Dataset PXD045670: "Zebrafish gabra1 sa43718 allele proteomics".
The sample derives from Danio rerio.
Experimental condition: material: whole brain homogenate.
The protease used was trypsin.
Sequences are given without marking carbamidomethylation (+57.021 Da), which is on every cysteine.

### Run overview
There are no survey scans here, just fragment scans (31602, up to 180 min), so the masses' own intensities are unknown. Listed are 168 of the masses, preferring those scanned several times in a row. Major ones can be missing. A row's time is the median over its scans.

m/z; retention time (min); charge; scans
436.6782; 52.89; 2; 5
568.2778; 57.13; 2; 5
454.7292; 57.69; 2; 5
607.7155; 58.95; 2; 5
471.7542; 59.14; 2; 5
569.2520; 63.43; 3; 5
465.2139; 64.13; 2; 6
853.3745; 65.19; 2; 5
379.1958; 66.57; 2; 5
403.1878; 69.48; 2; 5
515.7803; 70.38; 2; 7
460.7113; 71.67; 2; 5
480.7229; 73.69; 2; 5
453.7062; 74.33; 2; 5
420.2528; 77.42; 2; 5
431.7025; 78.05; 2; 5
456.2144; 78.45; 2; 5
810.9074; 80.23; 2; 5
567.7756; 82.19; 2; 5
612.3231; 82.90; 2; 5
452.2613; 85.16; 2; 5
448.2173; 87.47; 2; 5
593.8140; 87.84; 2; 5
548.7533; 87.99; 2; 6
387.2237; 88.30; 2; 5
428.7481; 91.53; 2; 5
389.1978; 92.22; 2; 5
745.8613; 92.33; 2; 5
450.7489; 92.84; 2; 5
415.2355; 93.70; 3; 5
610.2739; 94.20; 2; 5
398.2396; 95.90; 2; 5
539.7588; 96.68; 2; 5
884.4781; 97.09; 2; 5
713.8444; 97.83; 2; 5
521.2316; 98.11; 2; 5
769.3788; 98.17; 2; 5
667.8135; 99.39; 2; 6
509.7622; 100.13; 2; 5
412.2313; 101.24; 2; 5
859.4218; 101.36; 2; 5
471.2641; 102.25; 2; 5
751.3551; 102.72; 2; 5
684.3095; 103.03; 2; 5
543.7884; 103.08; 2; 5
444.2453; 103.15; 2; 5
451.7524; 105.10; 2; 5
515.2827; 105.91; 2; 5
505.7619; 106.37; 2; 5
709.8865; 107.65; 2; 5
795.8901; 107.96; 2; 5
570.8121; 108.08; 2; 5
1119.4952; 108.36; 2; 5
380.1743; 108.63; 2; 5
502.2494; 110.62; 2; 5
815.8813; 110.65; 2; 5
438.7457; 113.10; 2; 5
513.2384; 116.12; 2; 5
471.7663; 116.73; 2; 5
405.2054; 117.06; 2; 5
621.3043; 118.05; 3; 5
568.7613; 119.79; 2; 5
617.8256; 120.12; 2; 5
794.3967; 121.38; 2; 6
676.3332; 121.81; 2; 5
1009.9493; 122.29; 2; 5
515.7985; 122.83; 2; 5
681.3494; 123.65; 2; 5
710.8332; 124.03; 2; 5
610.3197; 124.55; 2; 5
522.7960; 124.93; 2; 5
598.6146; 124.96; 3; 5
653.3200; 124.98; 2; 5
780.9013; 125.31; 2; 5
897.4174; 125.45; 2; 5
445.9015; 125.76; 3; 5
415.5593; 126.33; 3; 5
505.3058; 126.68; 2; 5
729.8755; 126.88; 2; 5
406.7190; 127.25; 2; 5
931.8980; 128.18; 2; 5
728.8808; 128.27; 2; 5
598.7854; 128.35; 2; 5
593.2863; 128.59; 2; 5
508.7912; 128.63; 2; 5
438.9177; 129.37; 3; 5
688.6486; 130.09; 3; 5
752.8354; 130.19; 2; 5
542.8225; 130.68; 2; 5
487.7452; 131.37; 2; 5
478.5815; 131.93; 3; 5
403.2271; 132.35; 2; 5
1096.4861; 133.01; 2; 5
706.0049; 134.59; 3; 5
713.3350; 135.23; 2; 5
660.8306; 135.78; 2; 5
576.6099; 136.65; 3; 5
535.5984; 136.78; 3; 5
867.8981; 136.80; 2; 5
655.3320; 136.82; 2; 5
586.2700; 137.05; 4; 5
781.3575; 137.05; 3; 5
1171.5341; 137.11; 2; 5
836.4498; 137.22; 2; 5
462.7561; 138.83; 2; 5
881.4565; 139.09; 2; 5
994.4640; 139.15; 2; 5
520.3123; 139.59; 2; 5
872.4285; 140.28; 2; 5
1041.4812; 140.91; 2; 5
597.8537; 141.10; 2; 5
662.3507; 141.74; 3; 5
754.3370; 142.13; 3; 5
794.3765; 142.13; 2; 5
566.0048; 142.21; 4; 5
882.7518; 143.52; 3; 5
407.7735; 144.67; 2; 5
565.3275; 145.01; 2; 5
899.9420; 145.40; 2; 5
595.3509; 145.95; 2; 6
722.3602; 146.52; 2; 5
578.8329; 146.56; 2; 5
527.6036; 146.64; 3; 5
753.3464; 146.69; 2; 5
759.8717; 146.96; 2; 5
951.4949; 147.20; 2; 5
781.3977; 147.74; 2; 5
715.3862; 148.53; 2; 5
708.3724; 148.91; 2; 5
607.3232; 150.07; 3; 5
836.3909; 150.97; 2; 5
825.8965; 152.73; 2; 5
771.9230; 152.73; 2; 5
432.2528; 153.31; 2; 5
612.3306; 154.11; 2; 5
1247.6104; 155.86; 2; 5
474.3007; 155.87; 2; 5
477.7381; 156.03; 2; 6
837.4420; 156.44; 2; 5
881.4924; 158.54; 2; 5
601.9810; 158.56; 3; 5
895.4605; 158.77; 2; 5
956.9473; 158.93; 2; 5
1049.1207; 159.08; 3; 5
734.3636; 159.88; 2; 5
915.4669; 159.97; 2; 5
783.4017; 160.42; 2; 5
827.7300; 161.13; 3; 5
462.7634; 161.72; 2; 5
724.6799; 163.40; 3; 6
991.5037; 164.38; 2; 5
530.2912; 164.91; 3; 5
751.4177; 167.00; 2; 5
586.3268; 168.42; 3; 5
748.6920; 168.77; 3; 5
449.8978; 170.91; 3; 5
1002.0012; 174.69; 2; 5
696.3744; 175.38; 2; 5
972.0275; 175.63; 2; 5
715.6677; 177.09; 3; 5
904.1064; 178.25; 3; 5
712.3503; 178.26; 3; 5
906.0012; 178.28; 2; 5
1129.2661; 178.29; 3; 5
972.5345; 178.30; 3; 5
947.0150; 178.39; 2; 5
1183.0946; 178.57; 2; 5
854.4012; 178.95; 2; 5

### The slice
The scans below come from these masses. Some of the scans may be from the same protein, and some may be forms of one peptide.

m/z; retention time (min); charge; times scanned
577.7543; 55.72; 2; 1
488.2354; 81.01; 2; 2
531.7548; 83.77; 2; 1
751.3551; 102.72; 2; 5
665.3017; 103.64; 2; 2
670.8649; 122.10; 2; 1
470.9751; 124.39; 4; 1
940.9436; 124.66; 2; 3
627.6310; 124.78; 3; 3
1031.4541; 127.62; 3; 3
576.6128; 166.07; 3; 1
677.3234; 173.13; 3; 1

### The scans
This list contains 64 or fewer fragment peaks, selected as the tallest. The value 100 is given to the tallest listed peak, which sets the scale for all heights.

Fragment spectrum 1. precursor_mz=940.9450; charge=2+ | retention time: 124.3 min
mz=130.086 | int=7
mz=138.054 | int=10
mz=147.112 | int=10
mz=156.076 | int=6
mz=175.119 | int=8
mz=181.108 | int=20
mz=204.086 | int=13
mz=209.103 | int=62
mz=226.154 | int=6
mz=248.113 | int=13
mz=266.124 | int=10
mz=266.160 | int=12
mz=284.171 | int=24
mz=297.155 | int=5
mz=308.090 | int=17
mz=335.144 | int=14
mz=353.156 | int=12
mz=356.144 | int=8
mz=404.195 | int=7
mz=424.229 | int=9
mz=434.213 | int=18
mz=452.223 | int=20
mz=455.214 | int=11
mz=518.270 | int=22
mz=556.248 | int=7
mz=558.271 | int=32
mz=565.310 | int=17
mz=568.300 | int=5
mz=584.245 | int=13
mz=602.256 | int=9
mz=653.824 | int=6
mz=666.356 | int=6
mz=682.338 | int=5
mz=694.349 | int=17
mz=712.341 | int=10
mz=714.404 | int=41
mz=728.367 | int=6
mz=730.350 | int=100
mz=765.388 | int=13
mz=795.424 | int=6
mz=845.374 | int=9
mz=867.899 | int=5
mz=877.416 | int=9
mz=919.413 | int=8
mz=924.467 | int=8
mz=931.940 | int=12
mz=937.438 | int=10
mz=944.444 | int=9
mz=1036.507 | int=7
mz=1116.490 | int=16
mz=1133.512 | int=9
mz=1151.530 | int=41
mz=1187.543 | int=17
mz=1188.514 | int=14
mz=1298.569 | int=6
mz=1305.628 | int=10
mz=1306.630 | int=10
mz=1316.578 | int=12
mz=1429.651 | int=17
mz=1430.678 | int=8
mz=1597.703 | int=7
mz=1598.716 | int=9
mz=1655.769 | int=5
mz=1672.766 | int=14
Best match: HAGSVIEAGDVDPDSFHK
Confidence: 99%
Source protein: SERPINE1 mRNA-binding protein 1 isoform X1 (serbp1b, E7EYQ0)
Fragment annotation:
147.112 → y1
284.171 → y2
518.270 → y4
730.350 → y6
845.374 → y7
944.444 → y8
1116.490 → y10
1187.543 → y11
1316.578 → y12
1429.651 → y13
1672.766 → y16
209.103 → b2
266.124 → b3
353.156 → b4
452.223 → b5
565.310 → b6
694.349 → b7
765.388 → b8
937.438 → b10
1036.507 → b11
1151.530 → b12
1597.703 → b16
867.899 → b17^2
130.086 → y1-NH3
266.160 → y2-H2O
712.341 → y6-H2O
1298.569 → y12-H2O
1598.716 → y15-NH3
1655.769 → y16-NH3
248.113 → b3-H2O
335.144 → b4-H2O
434.213 → b5-H2O
919.413 → b10-H2O
1133.512 → b12-H2O
181.108 → a2
424.229 → a5
666.356 → a7
931.940 → precursor-H2O^2
584.245 → internal-PDSFH

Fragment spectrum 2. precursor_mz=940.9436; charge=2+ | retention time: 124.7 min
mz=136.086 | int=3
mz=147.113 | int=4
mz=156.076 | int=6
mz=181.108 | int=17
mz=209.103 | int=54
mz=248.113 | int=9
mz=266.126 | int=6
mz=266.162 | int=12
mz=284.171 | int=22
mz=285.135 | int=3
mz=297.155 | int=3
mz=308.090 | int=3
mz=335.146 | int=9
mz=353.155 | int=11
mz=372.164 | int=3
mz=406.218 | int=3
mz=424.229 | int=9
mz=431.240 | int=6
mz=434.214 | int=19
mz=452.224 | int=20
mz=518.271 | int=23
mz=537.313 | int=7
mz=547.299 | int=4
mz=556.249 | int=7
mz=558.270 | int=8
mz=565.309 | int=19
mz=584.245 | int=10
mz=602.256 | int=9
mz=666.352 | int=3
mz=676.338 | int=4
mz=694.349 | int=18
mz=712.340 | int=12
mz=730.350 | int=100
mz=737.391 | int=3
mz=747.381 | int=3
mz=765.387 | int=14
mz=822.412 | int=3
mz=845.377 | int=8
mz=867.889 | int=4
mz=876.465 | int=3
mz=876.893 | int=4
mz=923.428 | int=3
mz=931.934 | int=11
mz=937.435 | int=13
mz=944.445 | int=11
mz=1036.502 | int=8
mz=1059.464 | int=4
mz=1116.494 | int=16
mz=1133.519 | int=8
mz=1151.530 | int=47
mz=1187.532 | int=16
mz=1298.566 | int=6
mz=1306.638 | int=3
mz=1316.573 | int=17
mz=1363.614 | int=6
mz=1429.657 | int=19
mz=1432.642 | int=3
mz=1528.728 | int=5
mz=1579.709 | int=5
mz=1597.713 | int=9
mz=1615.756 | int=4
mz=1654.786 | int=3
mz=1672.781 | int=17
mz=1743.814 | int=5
The same precursor as scan 1 and at about the same time. Shared peaks include that scan's y6, y7, y8, y10, y11, y12, y13 and y16.
Best match: HAGSVIEAGDVDPDSFHK
Confidence: 99%
Source protein: SERPINE1 mRNA-binding protein 1 isoform X1 (serbp1b, E7EYQ0)
Fragment annotation:
147.113 → y1
284.171 → y2
431.240 → y3
518.271 → y4
730.350 → y6
845.377 → y7
944.445 → y8
1059.464 → y9
1116.494 → y10
1187.532 → y11
1316.573 → y12
1429.657 → y13
1528.728 → y14
1615.756 → y15
1672.781 → y16
1743.814 → y17
209.103 → b2
266.126 → b3
353.155 → b4
452.224 → b5
565.309 → b6
694.349 → b7
765.387 → b8
822.412 → b9
937.435 → b10
1036.502 → b11
1151.530 → b12
1363.614 → b14
1597.713 → b16
867.889 → b17^2
266.162 → y2-H2O
712.340 → y6-H2O
1298.566 → y12-H2O
248.113 → b3-H2O
335.146 → b4-H2O
434.214 → b5-H2O
547.299 → b6-H2O
676.338 → b7-H2O
747.381 → b8-H2O
1133.519 → b12-H2O
1432.642 → b15-H2O
1579.709 → b16-H2O
181.108 → a2
424.229 → a5
537.313 → a6
666.352 → a7
737.391 → a8
931.934 → precursor-H2O^2
285.135 → internal-FH
372.164 → internal-SFH
584.245 → internal-PDSFH

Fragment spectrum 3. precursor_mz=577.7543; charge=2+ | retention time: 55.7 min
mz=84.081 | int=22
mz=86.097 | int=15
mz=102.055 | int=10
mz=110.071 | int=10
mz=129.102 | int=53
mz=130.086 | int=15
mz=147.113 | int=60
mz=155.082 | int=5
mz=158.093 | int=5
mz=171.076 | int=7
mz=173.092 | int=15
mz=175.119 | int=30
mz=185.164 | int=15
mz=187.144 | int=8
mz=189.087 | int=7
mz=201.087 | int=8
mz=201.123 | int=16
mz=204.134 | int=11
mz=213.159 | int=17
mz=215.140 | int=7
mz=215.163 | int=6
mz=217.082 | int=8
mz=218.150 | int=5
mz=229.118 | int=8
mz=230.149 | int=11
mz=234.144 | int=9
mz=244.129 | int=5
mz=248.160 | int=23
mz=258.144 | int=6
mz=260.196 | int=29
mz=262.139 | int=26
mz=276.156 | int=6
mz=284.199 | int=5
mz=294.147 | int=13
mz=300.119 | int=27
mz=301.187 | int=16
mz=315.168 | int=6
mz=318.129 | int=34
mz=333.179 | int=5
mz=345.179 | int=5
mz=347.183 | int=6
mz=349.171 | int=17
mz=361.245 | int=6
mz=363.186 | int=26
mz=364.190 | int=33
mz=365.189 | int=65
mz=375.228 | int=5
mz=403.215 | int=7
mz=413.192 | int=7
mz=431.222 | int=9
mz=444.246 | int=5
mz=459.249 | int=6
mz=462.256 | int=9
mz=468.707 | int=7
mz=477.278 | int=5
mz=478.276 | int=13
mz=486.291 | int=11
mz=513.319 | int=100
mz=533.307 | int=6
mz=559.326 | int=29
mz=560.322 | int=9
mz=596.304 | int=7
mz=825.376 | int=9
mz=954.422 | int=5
Best match: AEEGGDHHFR
Confidence: 90%
Source protein: SERPINE1 mRNA-binding protein 1 isoform X1 (serbp1b, E7EYQ0)
Fragment annotation:
175.119 → y1
459.249 → y3
596.304 → y4
825.376 → y7
413.192 → y7^2
954.422 → y8
201.087 → b2
158.093 → y1-NH3
468.707 → y8-H2O^2
173.092 → a2
102.055 → imm. E
110.071 → imm. H

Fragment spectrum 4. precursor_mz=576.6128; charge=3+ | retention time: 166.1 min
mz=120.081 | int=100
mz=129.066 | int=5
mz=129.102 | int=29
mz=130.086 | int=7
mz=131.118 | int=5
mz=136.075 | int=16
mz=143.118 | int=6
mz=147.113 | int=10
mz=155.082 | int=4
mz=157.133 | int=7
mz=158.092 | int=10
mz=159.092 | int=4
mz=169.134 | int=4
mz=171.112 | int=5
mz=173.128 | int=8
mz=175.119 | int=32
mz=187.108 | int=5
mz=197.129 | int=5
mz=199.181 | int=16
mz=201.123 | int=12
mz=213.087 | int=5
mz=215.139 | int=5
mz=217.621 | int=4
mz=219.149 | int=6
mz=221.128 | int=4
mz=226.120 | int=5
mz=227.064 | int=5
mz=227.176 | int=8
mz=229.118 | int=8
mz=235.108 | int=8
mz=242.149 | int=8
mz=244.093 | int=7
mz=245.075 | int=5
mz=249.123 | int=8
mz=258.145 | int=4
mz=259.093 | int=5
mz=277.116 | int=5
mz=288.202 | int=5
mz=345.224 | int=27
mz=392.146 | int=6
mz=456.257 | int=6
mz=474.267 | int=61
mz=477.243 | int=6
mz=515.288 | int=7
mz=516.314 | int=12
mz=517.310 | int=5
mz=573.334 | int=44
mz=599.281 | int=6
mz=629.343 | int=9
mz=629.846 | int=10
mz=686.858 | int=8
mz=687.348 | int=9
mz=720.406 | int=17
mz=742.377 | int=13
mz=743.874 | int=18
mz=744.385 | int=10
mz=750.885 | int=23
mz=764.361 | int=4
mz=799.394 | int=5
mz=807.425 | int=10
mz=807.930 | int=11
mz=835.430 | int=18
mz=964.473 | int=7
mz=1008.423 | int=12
Best match: SKDQGTFEDFVEGLR
Confidence: 98%
Source protein: Myosin light chain 4 (myl4, Q4QRD2)
Fragment annotation:
175.119 → y1
288.202 → y2
345.224 → y3
474.267 → y4
573.334 → y5
720.406 → y6
835.430 → y7
964.473 → y8
764.361 → b7
1008.423 → b9
158.092 → y1-NH3
456.257 → y4-H2O
599.281 → b6-H2O
143.118 → internal-GL-CO
171.112 → internal-GL
201.123 → internal-VE-CO
221.128 → internal-TF-CO
227.064 → internal-ED-H2O
229.118 → internal-VE
244.093 → internal-DQ
245.075 → internal-ED
249.123 → internal-TF
277.116 → internal-FE
392.146 → internal-FED
120.081 → imm. F

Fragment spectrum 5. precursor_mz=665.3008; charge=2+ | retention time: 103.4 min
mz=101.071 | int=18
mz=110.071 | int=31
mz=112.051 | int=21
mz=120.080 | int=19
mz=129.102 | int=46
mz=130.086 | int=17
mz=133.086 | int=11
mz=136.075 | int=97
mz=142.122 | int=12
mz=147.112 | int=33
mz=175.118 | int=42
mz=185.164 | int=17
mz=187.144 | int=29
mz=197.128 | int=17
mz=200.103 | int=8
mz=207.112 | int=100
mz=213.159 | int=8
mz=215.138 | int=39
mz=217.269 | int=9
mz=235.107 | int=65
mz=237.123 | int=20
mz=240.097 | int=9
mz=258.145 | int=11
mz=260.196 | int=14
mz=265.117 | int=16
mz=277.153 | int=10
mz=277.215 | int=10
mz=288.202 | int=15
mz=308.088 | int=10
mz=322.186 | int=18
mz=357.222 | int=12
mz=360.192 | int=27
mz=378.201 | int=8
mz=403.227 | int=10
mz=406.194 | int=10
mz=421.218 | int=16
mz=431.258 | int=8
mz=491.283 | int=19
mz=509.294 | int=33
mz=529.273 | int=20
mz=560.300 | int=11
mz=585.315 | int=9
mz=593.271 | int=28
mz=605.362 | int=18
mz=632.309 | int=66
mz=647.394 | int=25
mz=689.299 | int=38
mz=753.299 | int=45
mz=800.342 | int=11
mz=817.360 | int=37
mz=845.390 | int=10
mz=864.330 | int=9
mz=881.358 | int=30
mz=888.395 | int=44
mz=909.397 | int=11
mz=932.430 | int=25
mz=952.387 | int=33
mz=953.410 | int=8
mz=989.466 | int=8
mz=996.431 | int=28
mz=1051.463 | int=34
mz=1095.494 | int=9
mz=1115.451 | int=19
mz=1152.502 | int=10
Best match: ITYAQCGDVM[Oxidation]R
Confidence: 99%
Source protein: Myosin light chain 4 (myl4, Q4QRD2)
Fragment annotation:
175.118 → y1
421.218 → y3
593.271 → y5
753.299 → y6
881.358 → y7
952.387 → y8
1115.451 → y9
215.138 → b2
378.201 → b3
357.222 → y3-CH4SO
529.273 → y5-CH4SO
689.299 → y6-CH4SO
817.360 → y7-CH4SO
864.330 → y7-NH3
888.395 → y8-CH4SO
1051.463 → y9-CH4SO
1152.502 → y10-CH4SO
197.128 → b2-H2O
360.192 → b3-H2O
187.144 → a2
101.071 → imm. Q
136.075 → imm. Y
Probable second peptide in the scan: SFVSSM[Oxidation]DEGVQK (2+, m/z 665.30): y1 147.112, b2 235.107, y4 431.258, y5 560.300, y8 909.397, y9 996.431, y10 1095.494

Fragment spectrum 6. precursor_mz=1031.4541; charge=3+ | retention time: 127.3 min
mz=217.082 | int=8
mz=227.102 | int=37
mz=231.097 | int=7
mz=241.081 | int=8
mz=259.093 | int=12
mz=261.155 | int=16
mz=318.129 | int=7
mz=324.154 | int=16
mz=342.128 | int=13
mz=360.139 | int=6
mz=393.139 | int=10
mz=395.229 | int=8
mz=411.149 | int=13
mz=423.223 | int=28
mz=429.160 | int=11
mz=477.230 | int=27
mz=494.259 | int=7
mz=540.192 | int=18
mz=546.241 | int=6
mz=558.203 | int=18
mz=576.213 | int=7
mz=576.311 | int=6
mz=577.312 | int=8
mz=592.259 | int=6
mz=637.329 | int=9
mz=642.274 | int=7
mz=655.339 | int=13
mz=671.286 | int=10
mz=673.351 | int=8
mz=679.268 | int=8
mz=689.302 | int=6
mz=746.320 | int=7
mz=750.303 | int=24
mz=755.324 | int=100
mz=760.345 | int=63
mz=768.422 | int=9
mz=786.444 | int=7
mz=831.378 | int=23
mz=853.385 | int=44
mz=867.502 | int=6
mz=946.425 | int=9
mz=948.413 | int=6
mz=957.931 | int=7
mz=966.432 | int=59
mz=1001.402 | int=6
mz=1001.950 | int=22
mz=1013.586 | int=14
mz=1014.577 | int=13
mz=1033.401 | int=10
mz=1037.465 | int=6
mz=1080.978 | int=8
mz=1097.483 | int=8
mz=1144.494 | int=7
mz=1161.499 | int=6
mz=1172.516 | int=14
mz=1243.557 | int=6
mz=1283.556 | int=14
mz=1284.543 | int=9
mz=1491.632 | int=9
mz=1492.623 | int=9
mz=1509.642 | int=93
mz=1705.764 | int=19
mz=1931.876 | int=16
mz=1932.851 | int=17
Best match: EETSELDQSAAPEPVPEGEEHAPADSENK
Confidence: 99%
Source protein: SERPINE1 mRNA-binding protein 1 isoform X1 (serbp1b, E7EYQ0)
Fragment annotation:
261.155 → y2
477.230 → y4
592.259 → y5
760.345 → y7
831.378 → y8
1097.483 → y10
1283.556 → y12
642.274 → y12^2
1509.642 → y14
755.324 → y14^2
1705.764 → y16
853.385 → y16^2
1931.876 → y18
966.432 → y18^2
1001.950 → y19^2
1037.465 → y20^2
1080.978 → y21^2
259.093 → b2
360.139 → b3
576.213 → b5
689.302 → b6
1161.499 → b11
1491.632 → y14-H2O
1492.623 → y14-NH3
746.320 → y14-H2O^2
241.081 → b2-H2O
342.128 → b3-H2O
429.160 → b4-H2O
558.203 → b5-H2O
671.286 → b6-H2O
1001.402 → b9-H2O
231.097 → a2
217.082 → internal-SE
227.102 → internal-PE
318.129 → internal-ETS
324.154 → internal-PEP
423.223 → internal-PEPV
679.268 → internal-PEGEEH

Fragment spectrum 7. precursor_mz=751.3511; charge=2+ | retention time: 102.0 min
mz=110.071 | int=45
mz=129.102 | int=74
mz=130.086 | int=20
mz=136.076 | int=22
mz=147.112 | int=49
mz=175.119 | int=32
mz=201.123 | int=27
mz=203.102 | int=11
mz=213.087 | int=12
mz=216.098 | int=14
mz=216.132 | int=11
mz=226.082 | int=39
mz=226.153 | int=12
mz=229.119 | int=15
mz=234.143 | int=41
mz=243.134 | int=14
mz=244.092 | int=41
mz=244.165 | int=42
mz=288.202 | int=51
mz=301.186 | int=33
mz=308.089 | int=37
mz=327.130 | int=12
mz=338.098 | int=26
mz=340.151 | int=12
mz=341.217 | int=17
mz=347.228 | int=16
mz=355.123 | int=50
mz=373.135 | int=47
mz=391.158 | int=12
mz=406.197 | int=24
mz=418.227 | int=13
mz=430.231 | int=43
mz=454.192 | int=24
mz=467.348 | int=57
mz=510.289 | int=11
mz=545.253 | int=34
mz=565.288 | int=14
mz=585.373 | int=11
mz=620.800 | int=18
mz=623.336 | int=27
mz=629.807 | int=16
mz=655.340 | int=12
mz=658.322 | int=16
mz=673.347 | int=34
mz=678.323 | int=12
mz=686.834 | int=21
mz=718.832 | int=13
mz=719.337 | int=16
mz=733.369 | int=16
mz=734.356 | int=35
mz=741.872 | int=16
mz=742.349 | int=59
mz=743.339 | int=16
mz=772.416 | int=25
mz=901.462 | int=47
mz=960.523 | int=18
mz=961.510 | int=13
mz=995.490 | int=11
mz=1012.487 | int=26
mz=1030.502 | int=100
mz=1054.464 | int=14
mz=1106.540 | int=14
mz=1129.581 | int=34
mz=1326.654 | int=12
Best match: ENEVEEVKDEGPK
Confidence: 90%
Source protein: SERPINE1 mRNA-binding protein 1 isoform X1 (serbp1b, E7EYQ0)
Fragment annotation:
147.112 → y1
244.165 → y2
301.186 → y3
430.231 → y4
545.253 → y5
673.347 → y6
772.416 → y7
901.462 → y8
1030.502 → y9
1129.581 → y10
565.288 → y10^2
629.807 → y11^2
686.834 → y12^2
244.092 → b2
373.135 → b3
129.102 → y1-H2O
130.086 → y1-NH3
226.153 → y2-H2O
655.340 → y6-H2O
1012.487 → y9-H2O
620.800 → y11-H2O^2
678.323 → y12-NH3^2
226.082 → b2-H2O
355.123 → b3-H2O
454.192 → b4-H2O
1054.464 → b9-H2O
216.098 → a2
742.349 → precursor-H2O^2
201.123 → internal-EV-CO
229.119 → internal-EV

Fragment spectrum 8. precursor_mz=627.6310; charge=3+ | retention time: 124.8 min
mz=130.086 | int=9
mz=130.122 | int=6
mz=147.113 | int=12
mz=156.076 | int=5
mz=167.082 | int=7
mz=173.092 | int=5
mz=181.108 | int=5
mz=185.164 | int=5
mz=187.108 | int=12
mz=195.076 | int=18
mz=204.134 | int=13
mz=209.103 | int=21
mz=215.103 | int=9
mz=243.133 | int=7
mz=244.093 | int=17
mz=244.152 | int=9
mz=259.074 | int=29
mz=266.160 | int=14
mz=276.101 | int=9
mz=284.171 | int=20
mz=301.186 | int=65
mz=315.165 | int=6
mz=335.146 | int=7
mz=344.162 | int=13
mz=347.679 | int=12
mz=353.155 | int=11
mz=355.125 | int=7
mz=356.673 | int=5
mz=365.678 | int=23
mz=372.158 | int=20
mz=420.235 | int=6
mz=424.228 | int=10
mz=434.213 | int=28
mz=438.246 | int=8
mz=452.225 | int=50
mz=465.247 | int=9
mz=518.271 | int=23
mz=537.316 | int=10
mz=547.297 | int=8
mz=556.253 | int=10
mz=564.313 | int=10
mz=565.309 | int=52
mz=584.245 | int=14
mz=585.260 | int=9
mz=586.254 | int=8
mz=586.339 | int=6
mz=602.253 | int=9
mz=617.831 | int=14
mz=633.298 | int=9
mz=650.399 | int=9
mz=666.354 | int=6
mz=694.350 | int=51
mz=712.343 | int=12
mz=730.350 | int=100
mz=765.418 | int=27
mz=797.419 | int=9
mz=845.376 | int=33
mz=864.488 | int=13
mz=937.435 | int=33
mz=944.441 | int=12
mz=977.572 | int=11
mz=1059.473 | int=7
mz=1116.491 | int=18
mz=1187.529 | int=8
Same neutral mass as scan 2, at another charge and at about the same time. Shared peaks include scan 2's y2, y4, y6, y7, y8, y9, y10 and y11.
Best match: HAGSVIEAGDVDPDSFHK
Confidence: 99%
Source protein: SERPINE1 mRNA-binding protein 1 isoform X1 (serbp1b, E7EYQ0)
Fragment annotation:
147.113 → y1
284.171 → y2
518.271 → y4
633.298 → y5
730.350 → y6
365.678 → y6^2
845.376 → y7
944.441 → y8
1059.473 → y9
1116.491 → y10
1187.529 → y11
209.103 → b2
353.155 → b4
452.225 → b5
565.309 → b6
694.350 → b7
347.679 → b7^2
937.435 → b10
130.086 → y1-NH3
266.160 → y2-H2O
712.343 → y6-H2O
356.673 → y6-H2O^2
585.260 → y11-H2O^2
335.146 → b4-H2O
434.213 → b5-H2O
547.297 → b6-H2O
181.108 → a2
424.228 → a5
537.316 → a6
666.354 → a7
187.108 → internal-SV
215.103 → internal-DV
243.133 → internal-IE
244.093 → internal-AGD
315.165 → internal-AGSV
584.245 → internal-PDSFH

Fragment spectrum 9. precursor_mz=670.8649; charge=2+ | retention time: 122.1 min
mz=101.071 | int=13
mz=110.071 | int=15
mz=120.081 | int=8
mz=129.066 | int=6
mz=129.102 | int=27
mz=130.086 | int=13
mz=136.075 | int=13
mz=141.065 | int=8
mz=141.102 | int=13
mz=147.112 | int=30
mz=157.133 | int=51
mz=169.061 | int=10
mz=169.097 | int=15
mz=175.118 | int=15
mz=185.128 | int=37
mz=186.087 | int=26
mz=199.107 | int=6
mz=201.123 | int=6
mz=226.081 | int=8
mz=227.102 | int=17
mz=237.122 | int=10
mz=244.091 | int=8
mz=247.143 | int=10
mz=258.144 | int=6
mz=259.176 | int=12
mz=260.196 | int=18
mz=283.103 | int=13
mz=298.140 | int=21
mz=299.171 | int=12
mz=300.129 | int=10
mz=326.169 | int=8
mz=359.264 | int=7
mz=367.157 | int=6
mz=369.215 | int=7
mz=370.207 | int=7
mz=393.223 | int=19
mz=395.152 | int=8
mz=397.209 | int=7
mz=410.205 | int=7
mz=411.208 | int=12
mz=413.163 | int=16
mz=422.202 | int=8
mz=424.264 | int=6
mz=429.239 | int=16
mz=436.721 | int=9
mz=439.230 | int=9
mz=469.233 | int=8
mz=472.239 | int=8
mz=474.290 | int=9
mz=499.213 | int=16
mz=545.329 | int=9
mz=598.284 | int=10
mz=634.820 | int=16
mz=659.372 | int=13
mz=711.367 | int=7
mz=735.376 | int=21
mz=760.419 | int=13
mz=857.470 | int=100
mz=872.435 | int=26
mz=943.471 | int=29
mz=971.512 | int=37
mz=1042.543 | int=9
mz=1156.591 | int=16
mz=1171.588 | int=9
Best match: ALGQNPTNADVLK
Confidence: 99%
Source protein: a variant or close relative of Myosin light chain 4 (myl4, Q4QRD2)
Fragment annotation:
147.112 → y1
260.196 → y2
359.264 → y3
474.290 → y4
545.329 → y5
659.372 → y6
760.419 → y7
857.470 → y8
429.239 → y8^2
971.512 → y9
1156.591 → y11
185.128 → b2
370.207 → b4
129.102 → y1-H2O
130.086 → y1-NH3
157.133 → a2
299.171 → internal-LGQ
300.129 → internal-GQN
499.213 → internal-PTNAD
598.284 → internal-PTNADV
101.071 → imm. Q
Probable second peptide in the scan: APEVAHNLDFAR (2+, m/z 670.34): b2 169.097, y1 175.118, b3 298.140, y3 393.223, b4 397.209, y6 735.376, y7 872.435, y8 943.471, y9 1042.543, y10 1171.588

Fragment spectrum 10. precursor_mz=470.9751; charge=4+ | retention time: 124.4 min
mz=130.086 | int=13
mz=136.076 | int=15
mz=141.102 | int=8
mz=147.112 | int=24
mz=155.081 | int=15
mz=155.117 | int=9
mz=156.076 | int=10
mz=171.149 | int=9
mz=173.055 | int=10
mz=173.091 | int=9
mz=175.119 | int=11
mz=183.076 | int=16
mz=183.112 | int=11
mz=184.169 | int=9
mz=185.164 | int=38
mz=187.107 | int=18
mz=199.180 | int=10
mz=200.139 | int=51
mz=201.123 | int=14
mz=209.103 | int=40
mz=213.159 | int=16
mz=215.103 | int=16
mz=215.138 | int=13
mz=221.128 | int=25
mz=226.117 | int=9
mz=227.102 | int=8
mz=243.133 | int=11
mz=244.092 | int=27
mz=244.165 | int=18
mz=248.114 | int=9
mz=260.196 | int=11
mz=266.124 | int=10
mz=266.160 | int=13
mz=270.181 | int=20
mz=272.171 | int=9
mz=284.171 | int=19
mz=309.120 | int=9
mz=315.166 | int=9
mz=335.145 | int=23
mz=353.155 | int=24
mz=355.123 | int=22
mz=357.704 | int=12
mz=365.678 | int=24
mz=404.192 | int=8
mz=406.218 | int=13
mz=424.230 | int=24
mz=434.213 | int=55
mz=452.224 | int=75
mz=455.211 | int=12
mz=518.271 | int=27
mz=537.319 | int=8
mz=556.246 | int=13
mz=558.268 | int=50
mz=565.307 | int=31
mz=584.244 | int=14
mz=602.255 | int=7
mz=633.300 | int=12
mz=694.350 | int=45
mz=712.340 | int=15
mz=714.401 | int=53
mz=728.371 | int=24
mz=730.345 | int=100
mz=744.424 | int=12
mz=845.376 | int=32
The same neutral mass as scan 8, in a different charge state and at about the same time. Recurring here: scan 8's b7, y1, y2, y4, y5, y6, y6^2 and y7.
Best match: HAGSVIEAGDVDPDSFHK
Confidence: 99%
Source protein: SERPINE1 mRNA-binding protein 1 isoform X1 (serbp1b, E7EYQ0)
Fragment annotation:
147.112 → y1
284.171 → y2
518.271 → y4
633.300 → y5
730.345 → y6
365.678 → y6^2
845.376 → y7
558.268 → y16^3
209.103 → b2
266.124 → b3
353.155 → b4
452.224 → b5
565.307 → b6
694.350 → b7
130.086 → y1-NH3
266.160 → y2-H2O
712.340 → y6-H2O
248.114 → b3-H2O
335.145 → b4-H2O
434.213 → b5-H2O
424.230 → a5
173.055 → internal-GD
185.164 → internal-VI-CO
187.107 → internal-SV
213.159 → internal-VI
215.103 → internal-DV
215.138 → internal-IE-CO
243.133 → internal-IE
244.092 → internal-AGD
315.166 → internal-AGSV
584.244 → internal-PDSFH

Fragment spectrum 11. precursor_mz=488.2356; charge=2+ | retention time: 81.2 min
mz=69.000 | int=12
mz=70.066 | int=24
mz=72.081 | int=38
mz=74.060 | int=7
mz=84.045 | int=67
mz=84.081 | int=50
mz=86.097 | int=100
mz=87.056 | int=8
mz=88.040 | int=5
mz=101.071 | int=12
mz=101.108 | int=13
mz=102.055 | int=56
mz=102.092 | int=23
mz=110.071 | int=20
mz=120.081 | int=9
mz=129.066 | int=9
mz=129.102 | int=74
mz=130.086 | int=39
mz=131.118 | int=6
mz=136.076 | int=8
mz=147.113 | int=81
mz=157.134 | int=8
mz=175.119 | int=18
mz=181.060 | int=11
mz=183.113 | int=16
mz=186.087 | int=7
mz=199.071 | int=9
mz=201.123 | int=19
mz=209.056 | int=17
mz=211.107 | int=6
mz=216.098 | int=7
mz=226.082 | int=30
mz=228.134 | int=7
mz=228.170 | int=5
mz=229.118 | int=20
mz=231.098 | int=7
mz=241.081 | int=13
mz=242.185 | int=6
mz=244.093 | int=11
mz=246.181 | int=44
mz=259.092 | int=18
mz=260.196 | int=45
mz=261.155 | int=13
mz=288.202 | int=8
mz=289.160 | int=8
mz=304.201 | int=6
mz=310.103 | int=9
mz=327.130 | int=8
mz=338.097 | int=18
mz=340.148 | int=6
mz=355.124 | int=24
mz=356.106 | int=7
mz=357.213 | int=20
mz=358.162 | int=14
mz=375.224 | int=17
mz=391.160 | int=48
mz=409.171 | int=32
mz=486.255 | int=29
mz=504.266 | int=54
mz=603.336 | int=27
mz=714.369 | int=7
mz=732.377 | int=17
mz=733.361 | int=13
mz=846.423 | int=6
Relative to scan 7, the neutral mass is about 526.23 Da lighter. The peaks in common include that scan's b2 and y1. Moved by the same mass: that scan's y7 to 246.181 (y2 here), y8 to 375.224 (y3 here), y9 to 504.266 (y4 here), y10 to 603.336 (y5 here).
Best match: ENEVEEVK
Confidence: 99%
Source protein: SERPINE1 mRNA-binding protein 1 isoform X1 (serbp1b, E7EYQ0)
Fragment annotation:
147.113 → y1
246.181 → y2
375.224 → y3
504.266 → y4
603.336 → y5
732.377 → y6
846.423 → y7
244.093 → b2
129.102 → y1-H2O
130.086 → y1-NH3
228.170 → y2-H2O
357.213 → y3-H2O
486.255 → y4-H2O
714.369 → y6-H2O
226.082 → b2-H2O
355.124 → b3-H2O
356.106 → b3-NH3
102.055 → a1
216.098 → a2
340.148 → internal-EVE-H2O
358.162 → internal-EVE
72.081 → imm. V
84.045 → imm. E-H2O
84.081 → imm. K-NH3
87.056 → imm. N
101.108 → imm. K

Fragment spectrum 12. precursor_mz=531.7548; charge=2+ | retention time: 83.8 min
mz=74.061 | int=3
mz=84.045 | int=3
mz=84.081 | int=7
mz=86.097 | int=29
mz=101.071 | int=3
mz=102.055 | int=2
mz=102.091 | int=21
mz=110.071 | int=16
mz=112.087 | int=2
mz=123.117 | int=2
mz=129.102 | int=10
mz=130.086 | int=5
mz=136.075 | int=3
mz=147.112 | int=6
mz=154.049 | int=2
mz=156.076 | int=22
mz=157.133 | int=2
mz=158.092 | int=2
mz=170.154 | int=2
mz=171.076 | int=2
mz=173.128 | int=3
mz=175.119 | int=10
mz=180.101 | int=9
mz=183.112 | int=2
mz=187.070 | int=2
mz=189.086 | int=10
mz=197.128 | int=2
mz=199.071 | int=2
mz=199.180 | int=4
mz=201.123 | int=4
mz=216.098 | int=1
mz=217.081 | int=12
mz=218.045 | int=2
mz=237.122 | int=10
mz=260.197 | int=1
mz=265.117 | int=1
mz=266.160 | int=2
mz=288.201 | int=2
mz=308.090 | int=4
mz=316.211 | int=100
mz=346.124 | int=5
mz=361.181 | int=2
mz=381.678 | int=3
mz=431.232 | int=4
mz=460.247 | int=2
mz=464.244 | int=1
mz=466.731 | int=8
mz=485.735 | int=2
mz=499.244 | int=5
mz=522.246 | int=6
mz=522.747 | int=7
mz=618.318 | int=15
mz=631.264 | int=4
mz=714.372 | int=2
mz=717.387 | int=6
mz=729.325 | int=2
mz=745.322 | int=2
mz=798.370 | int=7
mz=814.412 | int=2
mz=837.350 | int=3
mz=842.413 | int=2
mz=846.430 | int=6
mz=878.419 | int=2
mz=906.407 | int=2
Best match: SEEVGTVGER
Confidence: 99%
Source protein: SERPINE1 mRNA-binding protein 1 isoform X1 (serbp1b, E7EYQ0)
Fragment annotation:
175.119 → y1
361.181 → y3
460.247 → y4
618.318 → y6
717.387 → y7
846.430 → y8
217.081 → b2
346.124 → b3
158.092 → y1-NH3
199.071 → b2-H2O
189.086 → a2
522.747 → precursor-H2O^2
74.061 → imm. T
84.045 → imm. E-H2O
102.055 → imm. E
112.087 → imm. R-NH3

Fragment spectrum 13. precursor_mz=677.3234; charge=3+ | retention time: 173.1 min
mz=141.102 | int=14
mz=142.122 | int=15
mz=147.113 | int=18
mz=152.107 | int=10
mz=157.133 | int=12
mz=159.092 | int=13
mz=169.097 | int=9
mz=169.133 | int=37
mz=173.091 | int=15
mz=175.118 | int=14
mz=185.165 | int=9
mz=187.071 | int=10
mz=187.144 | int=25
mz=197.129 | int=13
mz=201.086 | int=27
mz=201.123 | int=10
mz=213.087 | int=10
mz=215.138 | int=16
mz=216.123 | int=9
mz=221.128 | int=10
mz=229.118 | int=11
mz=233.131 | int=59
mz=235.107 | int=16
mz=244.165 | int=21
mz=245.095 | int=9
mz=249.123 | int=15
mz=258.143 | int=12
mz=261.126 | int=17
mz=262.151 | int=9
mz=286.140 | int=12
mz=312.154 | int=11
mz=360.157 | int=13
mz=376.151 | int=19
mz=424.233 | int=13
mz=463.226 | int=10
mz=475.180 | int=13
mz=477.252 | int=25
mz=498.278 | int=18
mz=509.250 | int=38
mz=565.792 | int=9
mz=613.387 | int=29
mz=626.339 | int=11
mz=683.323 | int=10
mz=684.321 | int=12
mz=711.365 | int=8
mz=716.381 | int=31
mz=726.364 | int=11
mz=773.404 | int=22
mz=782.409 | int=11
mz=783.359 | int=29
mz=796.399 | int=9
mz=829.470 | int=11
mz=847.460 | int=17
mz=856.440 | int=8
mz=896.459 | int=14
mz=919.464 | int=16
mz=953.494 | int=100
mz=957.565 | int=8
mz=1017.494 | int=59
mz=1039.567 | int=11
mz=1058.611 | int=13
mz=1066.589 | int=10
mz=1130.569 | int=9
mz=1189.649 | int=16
Best match: M[Oxidation]IDFETFLPM[Oxidation]FQHVSR
Confidence: 99%
Source protein: Myosin light chain 4 (myl4, Q4QRD2)
Fragment annotation:
175.118 → y1
262.151 → y2
498.278 → y4
626.339 → y5
773.404 → y6
1017.494 → y8
509.250 → y8^2
1130.569 → y9
565.792 → y9^2
261.126 → b2
376.151 → b3
856.440 → y7-CH4SO
953.494 → y8-CH4SO
477.252 → y8-CH4SO^2
197.129 → b2-CH4SO
312.154 → b3-CH4SO
233.131 → a2

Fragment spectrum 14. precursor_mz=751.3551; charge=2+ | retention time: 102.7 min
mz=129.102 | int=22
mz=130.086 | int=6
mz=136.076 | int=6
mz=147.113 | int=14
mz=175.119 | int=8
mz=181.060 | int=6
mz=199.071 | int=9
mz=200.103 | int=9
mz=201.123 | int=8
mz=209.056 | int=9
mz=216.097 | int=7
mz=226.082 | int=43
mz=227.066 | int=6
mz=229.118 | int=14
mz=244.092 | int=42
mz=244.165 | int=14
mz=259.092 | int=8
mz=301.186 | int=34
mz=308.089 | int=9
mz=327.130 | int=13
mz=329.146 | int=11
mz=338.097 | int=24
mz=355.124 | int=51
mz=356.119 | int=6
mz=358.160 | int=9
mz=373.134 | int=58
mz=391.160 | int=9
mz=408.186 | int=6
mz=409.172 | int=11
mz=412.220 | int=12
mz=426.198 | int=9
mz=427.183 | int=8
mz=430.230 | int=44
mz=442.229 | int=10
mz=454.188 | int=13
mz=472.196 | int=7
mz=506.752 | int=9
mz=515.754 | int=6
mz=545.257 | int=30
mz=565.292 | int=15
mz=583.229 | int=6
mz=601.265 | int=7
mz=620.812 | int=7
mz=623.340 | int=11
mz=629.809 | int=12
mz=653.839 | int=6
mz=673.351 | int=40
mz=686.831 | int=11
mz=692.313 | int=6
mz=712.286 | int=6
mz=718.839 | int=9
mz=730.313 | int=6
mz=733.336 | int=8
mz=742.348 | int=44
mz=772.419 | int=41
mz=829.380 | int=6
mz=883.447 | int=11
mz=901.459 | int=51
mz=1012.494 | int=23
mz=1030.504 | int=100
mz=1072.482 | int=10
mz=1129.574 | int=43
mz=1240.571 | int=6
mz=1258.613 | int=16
Same precursor as scan 7. Recurring here: that scan's y6, y7, y8, y9, y10, y10^2, y11^2 and y12^2.
Best match: ENEVEEVKDEGPK
Confidence: 99%
Source protein: SERPINE1 mRNA-binding protein 1 isoform X1 (serbp1b, E7EYQ0)
Fragment annotation:
147.113 → y1
244.165 → y2
301.186 → y3
430.230 → y4
545.257 → y5
673.351 → y6
772.419 → y7
901.459 → y8
1030.504 → y9
515.754 → y9^2
1129.574 → y10
565.292 → y10^2
1258.613 → y11
629.809 → y11^2
686.831 → y12^2
244.092 → b2
373.134 → b3
1072.482 → b9
601.265 → b10^2
129.102 → y1-H2O
130.086 → y1-NH3
412.220 → y4-H2O
883.447 → y8-H2O
442.229 → y8-H2O^2
1012.494 → y9-H2O
506.752 → y9-H2O^2
620.812 → y11-H2O^2
226.082 → b2-H2O
227.066 → b2-NH3
355.124 → b3-H2O
454.188 → b4-H2O
583.229 → b5-H2O
216.097 → a2
742.348 → precursor-H2O^2
201.123 → internal-EV-CO
229.118 → internal-EV
259.092 → internal-EE
358.160 → internal-EVE

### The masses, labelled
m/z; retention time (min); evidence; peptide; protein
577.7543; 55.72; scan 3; AEEGGDHHFR; serbp1b
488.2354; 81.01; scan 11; ENEVEEVK; serbp1b
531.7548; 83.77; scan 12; SEEVGTVGER; serbp1b
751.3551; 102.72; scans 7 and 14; ENEVEEVKDEGPK; serbp1b
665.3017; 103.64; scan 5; ITYAQCGDVM[Oxidation]R; myl4
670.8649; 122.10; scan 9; ALGQNPTNADVLK; a variant or close relative of myl4
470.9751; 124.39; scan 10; HAGSVIEAGDVDPDSFHK; serbp1b
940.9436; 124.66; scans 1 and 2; HAGSVIEAGDVDPDSFHK; serbp1b
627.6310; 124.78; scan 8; HAGSVIEAGDVDPDSFHK; serbp1b
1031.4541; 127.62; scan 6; EETSELDQSAAPEPVPEGEEHAPADSENK; serbp1b
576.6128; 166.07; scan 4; SKDQGTFEDFVEGLR; myl4
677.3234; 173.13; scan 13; M[Oxidation]IDFETFLPM[Oxidation]FQHVSR; myl4

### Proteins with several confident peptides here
- Scans 1, 2, 3, 6, 7, 8, 10, 11, 12 and 14: 6 peptides of SERPINE1 mRNA-binding protein 1 isoform X1 (serbp1b, E7EYQ0). These scans cover residues 215-256 and 300-337 of its 410 residues.
- Scans 4, 5, 9 and 13: 4 peptides of Myosin light chain 4 (myl4, Q4QRD2) or of its close relatives.